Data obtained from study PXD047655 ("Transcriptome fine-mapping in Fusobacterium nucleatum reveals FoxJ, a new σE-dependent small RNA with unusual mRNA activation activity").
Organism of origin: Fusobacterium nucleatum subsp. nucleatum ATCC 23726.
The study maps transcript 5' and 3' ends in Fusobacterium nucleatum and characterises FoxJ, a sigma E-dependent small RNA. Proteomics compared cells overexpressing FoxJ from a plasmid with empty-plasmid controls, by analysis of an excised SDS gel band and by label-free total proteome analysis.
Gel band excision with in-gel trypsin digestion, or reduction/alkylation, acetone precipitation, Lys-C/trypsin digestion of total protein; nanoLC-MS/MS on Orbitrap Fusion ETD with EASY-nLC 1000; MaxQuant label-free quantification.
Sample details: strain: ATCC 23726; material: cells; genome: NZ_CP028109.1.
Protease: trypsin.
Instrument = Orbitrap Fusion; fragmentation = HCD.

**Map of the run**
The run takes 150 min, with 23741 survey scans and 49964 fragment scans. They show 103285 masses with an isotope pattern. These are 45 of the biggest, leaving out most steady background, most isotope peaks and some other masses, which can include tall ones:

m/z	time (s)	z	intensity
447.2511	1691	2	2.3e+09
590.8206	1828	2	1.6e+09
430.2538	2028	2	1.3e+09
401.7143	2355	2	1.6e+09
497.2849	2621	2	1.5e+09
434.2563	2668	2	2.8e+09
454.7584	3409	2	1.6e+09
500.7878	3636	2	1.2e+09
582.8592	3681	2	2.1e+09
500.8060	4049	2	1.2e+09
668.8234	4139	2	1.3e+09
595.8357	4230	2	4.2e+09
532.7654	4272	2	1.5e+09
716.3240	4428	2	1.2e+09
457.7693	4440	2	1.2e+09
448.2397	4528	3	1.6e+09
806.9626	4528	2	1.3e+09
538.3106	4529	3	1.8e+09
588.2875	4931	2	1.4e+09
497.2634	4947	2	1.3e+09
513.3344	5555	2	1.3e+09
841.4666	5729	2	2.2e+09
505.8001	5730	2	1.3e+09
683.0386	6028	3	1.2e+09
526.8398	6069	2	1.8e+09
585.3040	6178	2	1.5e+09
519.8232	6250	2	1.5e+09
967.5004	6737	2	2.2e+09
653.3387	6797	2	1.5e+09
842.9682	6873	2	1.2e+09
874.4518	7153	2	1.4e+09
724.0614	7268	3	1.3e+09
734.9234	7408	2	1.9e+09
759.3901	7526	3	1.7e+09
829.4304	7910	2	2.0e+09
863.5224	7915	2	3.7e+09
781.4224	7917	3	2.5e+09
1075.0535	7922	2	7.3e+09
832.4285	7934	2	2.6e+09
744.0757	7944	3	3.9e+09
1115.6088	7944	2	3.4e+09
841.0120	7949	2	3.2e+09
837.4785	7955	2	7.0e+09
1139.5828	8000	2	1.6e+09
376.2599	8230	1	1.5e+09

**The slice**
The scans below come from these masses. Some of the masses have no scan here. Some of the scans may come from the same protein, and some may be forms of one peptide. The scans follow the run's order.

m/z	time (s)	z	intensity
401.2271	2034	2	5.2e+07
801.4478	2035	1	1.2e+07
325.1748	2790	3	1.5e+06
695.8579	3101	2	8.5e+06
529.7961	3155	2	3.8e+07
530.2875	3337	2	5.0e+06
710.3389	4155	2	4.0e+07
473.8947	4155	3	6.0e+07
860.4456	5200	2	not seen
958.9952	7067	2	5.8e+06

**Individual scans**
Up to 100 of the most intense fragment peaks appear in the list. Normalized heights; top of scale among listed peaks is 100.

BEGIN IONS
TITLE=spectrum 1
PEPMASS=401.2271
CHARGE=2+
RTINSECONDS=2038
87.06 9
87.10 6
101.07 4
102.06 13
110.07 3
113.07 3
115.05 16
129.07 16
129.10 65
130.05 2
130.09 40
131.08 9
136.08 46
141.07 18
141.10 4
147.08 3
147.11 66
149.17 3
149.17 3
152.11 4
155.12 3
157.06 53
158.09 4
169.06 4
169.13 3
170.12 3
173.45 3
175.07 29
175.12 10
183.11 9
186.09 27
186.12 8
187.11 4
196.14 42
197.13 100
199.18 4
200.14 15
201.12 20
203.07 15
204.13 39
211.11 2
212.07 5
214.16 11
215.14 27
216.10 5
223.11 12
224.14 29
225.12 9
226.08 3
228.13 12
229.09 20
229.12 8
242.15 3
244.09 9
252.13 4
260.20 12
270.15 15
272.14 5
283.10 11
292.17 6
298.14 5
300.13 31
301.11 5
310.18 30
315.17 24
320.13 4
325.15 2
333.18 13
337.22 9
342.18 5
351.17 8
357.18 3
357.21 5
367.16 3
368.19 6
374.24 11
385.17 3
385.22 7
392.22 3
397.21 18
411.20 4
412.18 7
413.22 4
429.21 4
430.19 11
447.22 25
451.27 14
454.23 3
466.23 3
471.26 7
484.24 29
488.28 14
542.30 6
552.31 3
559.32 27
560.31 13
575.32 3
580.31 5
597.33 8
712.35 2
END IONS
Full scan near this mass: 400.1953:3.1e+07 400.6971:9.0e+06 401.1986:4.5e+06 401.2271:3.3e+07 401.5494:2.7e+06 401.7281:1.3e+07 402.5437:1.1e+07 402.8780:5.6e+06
Ion assignments:
N immonium	87.06
a1	101.07
E immonium	102.06
y1-H2O	129.10
y1-NH3	130.09
y1	147.11
y2-H2O	186.12
y2-NH3	187.11
y2	204.13
a2	214.16
b2-H2O	224.14
b2-NH3	225.12
b2	242.15
int NEG-H2O	283.10
int NEG	301.11
y3-H2O	315.17
y3	333.18
b3-H2O	337.22
int INE	357.18
precursor-H2O²⁺	392.22
y4-H2O	429.21
y4-NH3	430.19
y4	447.22
b4-H2O	451.27
y5-H2O	542.30
y5	560.31
b5-H2O	580.31
Best match: QLINEGK (almost certain, 99%)
From: Transporter, MotA/TolQ/ExbB proton channel family protein (HMPREF0397_1028, D5RCU3)

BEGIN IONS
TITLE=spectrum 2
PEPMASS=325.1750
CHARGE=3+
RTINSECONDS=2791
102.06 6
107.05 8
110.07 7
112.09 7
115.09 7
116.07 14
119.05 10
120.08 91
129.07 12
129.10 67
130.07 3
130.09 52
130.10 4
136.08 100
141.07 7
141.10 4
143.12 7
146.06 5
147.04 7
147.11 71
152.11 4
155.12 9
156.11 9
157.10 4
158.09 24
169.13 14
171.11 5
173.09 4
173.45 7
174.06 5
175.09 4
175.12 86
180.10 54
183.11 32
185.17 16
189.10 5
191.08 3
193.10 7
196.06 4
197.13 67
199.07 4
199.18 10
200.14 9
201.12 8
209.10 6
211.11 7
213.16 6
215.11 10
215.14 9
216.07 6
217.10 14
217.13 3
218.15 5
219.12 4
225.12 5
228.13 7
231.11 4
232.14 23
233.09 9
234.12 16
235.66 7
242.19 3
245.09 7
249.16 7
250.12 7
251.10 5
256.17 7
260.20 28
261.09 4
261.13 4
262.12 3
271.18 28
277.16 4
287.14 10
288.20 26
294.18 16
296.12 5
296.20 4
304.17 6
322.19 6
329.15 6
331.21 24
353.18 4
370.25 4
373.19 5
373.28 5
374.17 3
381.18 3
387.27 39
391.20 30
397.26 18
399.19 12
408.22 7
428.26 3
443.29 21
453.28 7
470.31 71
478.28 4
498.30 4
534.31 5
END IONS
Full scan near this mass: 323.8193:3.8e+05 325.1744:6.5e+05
Ion assignments: -
Best match: unassigned

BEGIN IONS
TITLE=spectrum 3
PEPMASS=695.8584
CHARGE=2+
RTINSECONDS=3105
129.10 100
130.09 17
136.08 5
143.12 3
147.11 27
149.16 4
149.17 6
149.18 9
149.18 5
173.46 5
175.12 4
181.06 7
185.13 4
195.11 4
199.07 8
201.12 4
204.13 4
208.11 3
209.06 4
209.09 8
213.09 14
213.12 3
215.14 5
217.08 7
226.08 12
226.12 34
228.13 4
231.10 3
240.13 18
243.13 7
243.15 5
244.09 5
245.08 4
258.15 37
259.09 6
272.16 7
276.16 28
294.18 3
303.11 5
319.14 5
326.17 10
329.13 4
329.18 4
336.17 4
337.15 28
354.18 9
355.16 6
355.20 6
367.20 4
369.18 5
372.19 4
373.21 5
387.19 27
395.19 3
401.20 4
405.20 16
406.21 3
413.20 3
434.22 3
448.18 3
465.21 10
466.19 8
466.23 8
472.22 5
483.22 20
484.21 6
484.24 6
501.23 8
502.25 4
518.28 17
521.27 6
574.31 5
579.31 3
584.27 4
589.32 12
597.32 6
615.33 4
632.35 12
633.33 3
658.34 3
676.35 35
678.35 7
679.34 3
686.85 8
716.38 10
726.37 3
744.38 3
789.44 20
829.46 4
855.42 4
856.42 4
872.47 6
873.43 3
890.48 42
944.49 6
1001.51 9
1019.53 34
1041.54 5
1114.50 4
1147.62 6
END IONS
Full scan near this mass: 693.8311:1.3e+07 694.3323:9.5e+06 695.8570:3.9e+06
Ion assignments:
y1-H2O	129.10
y1-NH3	130.09
y1	147.11
int AL	185.13
int LS	201.12
int ET-H2O	213.09
int TL	215.14
b2-H2O	226.08
int ET	231.10
int LE	243.13
int NK	243.15
b2	244.09
y2-H2O	258.15
int EE	259.09
int LSA	272.16
y2	276.16
b3-H2O	354.18
b3-NH3	355.16
b3	372.19
int TLSA	373.21
y3-H2O	387.19
int SALE	401.20
y3	405.20
b4-H2O	483.22
b4-NH3	484.21
b4	501.23
y4	518.28
y10²⁺	574.31
b5-H2O	584.27
y5	589.32
y6-H2O	658.34
y6	676.35
precursor-H2O²⁺	686.85
y7	789.44
b8-H2O	855.42
y8-H2O	872.47
b8	873.43
y8	890.48
y9-H2O	1001.51
y9	1019.53
y10	1147.62
Best match: ENKETLSALEEK (almost certain, 99%)
From: Transporter, MotA/TolQ/ExbB proton channel family protein (HMPREF0397_1028, D5RCU3)

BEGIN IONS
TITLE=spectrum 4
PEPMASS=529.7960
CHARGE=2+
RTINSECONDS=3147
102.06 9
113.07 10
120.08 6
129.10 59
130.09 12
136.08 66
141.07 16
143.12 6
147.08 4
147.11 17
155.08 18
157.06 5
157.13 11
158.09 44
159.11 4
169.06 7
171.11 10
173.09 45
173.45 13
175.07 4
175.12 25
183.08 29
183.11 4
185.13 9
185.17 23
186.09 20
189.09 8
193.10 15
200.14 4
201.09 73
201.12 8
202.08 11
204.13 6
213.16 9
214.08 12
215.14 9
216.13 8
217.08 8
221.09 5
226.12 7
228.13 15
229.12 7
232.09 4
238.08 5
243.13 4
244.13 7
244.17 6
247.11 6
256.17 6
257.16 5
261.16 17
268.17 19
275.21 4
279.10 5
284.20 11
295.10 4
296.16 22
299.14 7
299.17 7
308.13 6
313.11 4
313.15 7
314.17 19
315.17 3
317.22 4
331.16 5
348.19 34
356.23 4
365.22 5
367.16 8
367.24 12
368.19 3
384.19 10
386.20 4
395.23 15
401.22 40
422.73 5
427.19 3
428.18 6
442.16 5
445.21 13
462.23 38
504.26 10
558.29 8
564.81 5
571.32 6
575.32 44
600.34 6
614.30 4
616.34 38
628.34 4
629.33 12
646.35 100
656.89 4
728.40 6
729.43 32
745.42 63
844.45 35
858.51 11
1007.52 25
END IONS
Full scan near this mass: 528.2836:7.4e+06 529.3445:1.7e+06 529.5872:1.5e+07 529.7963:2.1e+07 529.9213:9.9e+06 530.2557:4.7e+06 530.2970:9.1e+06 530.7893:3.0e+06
Ion assignments:
a1	102.06
y1-H2O	129.10
y1-NH3	130.09
int VA-CO	143.12
y1	147.11
int AI-CO	157.13
int VA	171.11
a2	173.09
b2-H2O	183.08
int AI	185.13
int IV-CO	185.17
int LN-CO	200.14
b2	201.09
int NS	202.08
int IV	213.16
int LN	228.13
y2-NH3	244.13
y2	261.16
int AIV	284.20
b3-H2O	296.16
int ALN	299.17
b3	314.17
y6-NH3²⁺	315.17
y3-NH3	331.16
y3	348.19
int ALNS	386.20
b4-H2O	395.23
y4-NH3	445.21
y4	462.23
y5-NH3	558.29
y5	575.32
y6-H2O	628.34
y6-NH3	629.33
y6	646.35
y7-NH3	728.40
y7	745.42
y8	858.51
Best match: EAIVALNSNK (almost certain, 99%)
From: Transporter, MotA/TolQ/ExbB proton channel family protein (HMPREF0397_1028, D5RCU3)
Likely interfering peptide: NASSGYYDLSKPER (3+, m/z 529.59): y1 175.12, b2 186.09, y3 401.22, y5 616.34, y6 729.43, y7 844.45, y8 1007.52

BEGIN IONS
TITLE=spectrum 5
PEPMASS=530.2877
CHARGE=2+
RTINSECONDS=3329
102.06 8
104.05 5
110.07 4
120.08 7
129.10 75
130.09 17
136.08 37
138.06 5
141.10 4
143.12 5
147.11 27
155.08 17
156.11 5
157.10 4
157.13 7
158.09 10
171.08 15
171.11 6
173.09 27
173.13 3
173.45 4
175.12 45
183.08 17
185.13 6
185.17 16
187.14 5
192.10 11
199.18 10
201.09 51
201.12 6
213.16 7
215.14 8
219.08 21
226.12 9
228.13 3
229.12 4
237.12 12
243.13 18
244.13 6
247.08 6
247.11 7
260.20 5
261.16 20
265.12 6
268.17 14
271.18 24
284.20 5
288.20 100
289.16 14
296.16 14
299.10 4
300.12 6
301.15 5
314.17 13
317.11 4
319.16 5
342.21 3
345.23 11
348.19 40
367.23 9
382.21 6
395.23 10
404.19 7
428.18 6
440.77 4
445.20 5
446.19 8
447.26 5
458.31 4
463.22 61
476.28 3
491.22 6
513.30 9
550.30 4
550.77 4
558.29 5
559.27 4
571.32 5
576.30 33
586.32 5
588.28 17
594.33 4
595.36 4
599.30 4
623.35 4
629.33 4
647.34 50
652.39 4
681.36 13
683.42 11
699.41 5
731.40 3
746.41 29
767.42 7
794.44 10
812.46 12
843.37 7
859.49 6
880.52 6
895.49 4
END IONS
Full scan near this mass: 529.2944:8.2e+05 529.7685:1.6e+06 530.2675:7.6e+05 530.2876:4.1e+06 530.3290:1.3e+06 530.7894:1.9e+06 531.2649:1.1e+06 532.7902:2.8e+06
Relative to scan 4, the neutral mass is about 0.98 Da heavier. Shared peaks include that scan's b2, b3, y1, y2 and y3. Shifted by that mass: that scan's y4 to 463.22, y5 to 576.30, y6 to 647.34, y7 to 746.41, y8 to 859.49.
Ion assignments:
a1	102.06
y1-H2O	129.10
y1-NH3	130.09
y1	147.11
a2	173.09
b2-H2O	183.08
b2	201.09
y2-NH3	244.13
y2	261.16
int AIV	284.20
b3-H2O	296.16
int N[+0.9840]SN-H2O	299.10
b3	314.17
int N[+0.9840]SN	317.11
y3	348.19
b4-H2O	395.23
y4-H2O	445.20
y4-NH3	446.19
y4	463.22
y5-H2O	558.29
y5-NH3	559.27
y5	576.30
y6-H2O	629.33
y6	647.34
y7	746.41
y8	859.49
Best match: EAIVALN[+0.9840]SNK (almost certain, 99%)
From: Transporter, MotA/TolQ/ExbB proton channel family protein (HMPREF0397_1028, D5RCU3)

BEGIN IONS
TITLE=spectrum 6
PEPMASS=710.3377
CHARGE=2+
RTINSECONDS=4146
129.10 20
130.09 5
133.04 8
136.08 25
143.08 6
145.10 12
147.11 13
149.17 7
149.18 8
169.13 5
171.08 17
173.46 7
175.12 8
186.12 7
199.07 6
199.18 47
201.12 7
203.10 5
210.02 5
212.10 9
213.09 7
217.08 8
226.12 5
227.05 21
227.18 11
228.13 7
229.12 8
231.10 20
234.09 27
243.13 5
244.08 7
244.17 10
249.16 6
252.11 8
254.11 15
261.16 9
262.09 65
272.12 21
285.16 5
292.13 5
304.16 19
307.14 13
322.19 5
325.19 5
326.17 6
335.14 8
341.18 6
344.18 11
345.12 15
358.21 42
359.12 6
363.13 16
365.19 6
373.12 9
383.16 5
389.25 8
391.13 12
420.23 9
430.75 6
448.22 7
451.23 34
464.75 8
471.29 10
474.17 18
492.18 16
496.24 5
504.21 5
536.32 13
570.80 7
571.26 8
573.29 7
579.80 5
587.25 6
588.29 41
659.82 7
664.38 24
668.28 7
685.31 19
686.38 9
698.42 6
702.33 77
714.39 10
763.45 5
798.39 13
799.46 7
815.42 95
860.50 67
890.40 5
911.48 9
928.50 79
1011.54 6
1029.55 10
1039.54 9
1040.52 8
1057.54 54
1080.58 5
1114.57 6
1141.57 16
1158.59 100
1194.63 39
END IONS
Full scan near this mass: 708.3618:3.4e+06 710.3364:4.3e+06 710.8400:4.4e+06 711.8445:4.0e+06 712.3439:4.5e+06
Ion assignments:
C(cam) immonium	133.04
int TE-CO	203.10
int TE-H2O	213.09
int LN	228.13
int TE	231.10
a2	234.09
int EL	243.13
b2-H2O	244.08
int NH	252.11
b2	262.09
y2	304.16
int TEL-H2O	326.17
a3	335.14
int TEL	344.18
b3-H2O	345.12
b3	363.13
int LNH	365.19
int C[+57.0215]TE-H2O	373.12
int C[+57.0215]TE	391.13
y3	451.23
y7²⁺	464.75
b4-H2O	474.17
b4	492.18
int C[+57.0215]TEL	504.21
y9-H2O²⁺	570.80
y4-NH3	571.26
y9²⁺	579.80
b5-H2O	587.25
y4	588.29
y10²⁺	659.82
y5-NH3	685.31
y5	702.33
y6-NH3	798.39
y6	815.42
y7-NH3	911.48
y7	928.50
y8-H2O	1039.54
y8-NH3	1040.52
y8	1057.54
y9-NH3	1141.57
y9	1158.59
Best match: TC[+57.0215]TELLNHFRE (almost certain, 99%)
From: Transporter, MotA/TolQ/ExbB proton channel family protein (HMPREF0397_1028, D5RCU3)
Likely interfering peptide: IIGGGYPVGAFGGKK (2+, m/z 710.90): y1 147.11, b2 227.18, y4 389.25, y5 536.32, y7 664.38, y8 763.45, y9 860.50, y11 1080.58, y13 1194.63

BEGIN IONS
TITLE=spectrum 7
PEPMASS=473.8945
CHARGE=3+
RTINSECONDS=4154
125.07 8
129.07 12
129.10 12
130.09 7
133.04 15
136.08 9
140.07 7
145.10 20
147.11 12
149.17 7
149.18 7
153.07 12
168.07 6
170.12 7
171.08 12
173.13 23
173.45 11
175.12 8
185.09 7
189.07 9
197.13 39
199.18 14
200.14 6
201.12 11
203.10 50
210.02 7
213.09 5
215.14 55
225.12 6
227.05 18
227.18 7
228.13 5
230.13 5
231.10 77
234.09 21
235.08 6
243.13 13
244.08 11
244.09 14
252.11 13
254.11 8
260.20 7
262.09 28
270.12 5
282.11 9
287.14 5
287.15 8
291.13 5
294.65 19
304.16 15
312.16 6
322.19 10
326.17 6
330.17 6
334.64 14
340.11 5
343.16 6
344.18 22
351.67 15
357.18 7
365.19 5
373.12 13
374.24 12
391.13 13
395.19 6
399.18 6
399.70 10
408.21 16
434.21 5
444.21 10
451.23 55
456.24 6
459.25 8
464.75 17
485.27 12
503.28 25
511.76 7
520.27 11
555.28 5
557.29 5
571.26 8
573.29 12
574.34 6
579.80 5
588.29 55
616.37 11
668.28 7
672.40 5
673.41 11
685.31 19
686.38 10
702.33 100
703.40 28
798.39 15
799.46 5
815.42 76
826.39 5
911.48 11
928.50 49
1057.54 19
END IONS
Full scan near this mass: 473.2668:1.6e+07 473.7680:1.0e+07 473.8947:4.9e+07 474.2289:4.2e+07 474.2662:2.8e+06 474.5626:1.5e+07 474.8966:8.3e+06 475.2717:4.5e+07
The same neutral mass as scan 6, at another charge and at about the same time. Shared peaks include that scan's y3, y4, y5, y6, y7, y7²⁺, y8 and y9²⁺.
Ion assignments:
C(cam) immonium	133.04
a2	234.09
b2-H2O	244.08
b2	262.09
y2-NH3	287.14
y4²⁺	294.65
y2	304.16
int TEL-H2O	326.17
y5-NH3²⁺	343.16
int TEL	344.18
y5²⁺	351.67
int LNH	365.19
int C[+57.0215]TE-H2O	373.12
int C[+57.0215]TE	391.13
int NHF	399.18
y6-NH3²⁺	399.70
y6²⁺	408.21
y3-NH3	434.21
y3	451.23
y7-NH3²⁺	456.24
y7²⁺	464.75
y8-H2O²⁺	520.27
int NHFR	555.28
y4-NH3	571.26
y9²⁺	579.80
y4	588.29
y5-NH3	685.31
y5	702.33
y6-NH3	798.39
y6	815.42
y7-NH3	911.48
y7	928.50
y8	1057.54
Best match: TC[+57.0215]TELLNHFRE (almost certain, 99%)
From: Transporter, MotA/TolQ/ExbB proton channel family protein (HMPREF0397_1028, D5RCU3)

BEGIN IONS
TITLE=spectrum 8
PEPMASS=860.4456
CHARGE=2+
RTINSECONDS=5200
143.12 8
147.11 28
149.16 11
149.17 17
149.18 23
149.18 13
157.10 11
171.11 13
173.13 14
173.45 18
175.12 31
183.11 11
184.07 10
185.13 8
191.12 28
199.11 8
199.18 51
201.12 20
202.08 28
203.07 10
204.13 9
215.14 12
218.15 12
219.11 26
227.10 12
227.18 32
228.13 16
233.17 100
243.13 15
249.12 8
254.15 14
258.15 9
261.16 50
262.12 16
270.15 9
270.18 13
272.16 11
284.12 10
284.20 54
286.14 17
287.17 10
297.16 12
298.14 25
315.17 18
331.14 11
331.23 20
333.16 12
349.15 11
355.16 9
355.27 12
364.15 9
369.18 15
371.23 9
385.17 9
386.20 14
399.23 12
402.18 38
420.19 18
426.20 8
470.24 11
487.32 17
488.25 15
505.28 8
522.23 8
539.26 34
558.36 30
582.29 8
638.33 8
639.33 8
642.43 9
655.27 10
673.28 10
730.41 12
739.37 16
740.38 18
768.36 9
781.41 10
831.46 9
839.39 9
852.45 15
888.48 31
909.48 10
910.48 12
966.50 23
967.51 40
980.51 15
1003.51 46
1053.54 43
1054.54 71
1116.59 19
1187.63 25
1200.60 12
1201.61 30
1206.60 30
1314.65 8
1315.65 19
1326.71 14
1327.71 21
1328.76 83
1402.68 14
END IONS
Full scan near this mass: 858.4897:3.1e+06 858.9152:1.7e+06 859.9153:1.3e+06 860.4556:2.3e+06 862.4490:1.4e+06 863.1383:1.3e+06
Ion assignments:
y1	147.11
a2	191.12
y2-NH3	201.12
y2	218.15
b2	219.11
int AGV	228.13
int SIA-H2O	254.15
int GVL	270.18
int SIA	272.16
int VLA	284.20
int LN[+0.9840]G	286.14
int NSI-H2O	297.16
int NSI	315.17
int FNS-H2O	331.14
y3	331.23
b3	333.16
int FNS	349.15
int NSIA	386.20
b4-H2O	402.18
b4	420.19
y5	487.32
y6	558.36
y8	730.41
y9	831.46
y10	888.48
y11	1003.51
y12	1116.59
y13	1187.63
Best match: AFNSIALN[+0.9840]GTGDAGVLAK (almost certain, 99%)
From: Transporter, MotA/TolQ/ExbB proton channel family protein (HMPREF0397_1028, D5RCU3)

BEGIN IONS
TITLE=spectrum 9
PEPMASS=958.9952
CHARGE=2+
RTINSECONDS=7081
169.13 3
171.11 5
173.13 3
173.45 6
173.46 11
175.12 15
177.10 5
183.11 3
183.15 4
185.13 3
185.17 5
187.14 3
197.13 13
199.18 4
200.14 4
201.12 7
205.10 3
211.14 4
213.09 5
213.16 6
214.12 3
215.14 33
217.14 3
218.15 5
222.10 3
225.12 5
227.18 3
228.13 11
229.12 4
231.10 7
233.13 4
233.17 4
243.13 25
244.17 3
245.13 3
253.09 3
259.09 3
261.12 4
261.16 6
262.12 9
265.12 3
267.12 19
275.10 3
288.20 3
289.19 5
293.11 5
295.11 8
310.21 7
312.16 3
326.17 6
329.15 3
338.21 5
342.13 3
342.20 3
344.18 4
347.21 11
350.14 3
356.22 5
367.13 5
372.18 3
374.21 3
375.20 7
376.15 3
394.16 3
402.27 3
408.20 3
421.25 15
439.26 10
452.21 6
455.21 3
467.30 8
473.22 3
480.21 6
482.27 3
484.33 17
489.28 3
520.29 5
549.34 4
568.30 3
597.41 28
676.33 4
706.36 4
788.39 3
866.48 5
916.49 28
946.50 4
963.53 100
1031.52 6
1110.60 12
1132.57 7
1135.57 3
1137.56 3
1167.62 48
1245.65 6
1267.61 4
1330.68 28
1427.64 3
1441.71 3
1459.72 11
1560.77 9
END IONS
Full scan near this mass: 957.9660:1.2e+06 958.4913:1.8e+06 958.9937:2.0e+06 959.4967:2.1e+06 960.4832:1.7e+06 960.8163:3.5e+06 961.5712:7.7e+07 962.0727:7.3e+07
Ion assignments: -
Best match: no reliable match

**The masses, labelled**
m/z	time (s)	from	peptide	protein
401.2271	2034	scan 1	QLINEGK	Transporter, MotA/TolQ/ExbB proton channel family protein (D5RCU3)
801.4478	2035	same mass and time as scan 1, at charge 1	QLINEGK	Transporter, MotA/TolQ/ExbB proton channel family protein (D5RCU3)
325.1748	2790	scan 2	unknown	-
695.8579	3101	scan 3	ENKETLSALEEK	Transporter, MotA/TolQ/ExbB proton channel family protein (D5RCU3)
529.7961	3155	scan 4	EAIVALNSNK	Transporter, MotA/TolQ/ExbB proton channel family protein (D5RCU3)
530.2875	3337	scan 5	EAIVALN[+0.9840]SNK	Transporter, MotA/TolQ/ExbB proton channel family protein (D5RCU3)
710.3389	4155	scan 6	TC[+57.0215]TELLNHFRE	Transporter, MotA/TolQ/ExbB proton channel family protein (D5RCU3)
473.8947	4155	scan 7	TC[+57.0215]TELLNHFRE	Transporter, MotA/TolQ/ExbB proton channel family protein (D5RCU3)
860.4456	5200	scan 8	AFNSIALN[+0.9840]GTGDAGVLAK	Transporter, MotA/TolQ/ExbB proton channel family protein (D5RCU3)
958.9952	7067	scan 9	unknown	-

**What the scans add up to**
- Scans 1, 3, 4, 5, 6, 7 and 8: 5 peptides of Transporter, MotA/TolQ/ExbB proton channel family protein (HMPREF0397_1028, D5RCU3). These scans cover residues 49-55, 58-67, 84-95, 136-153 and 193-203 of its 203 residues.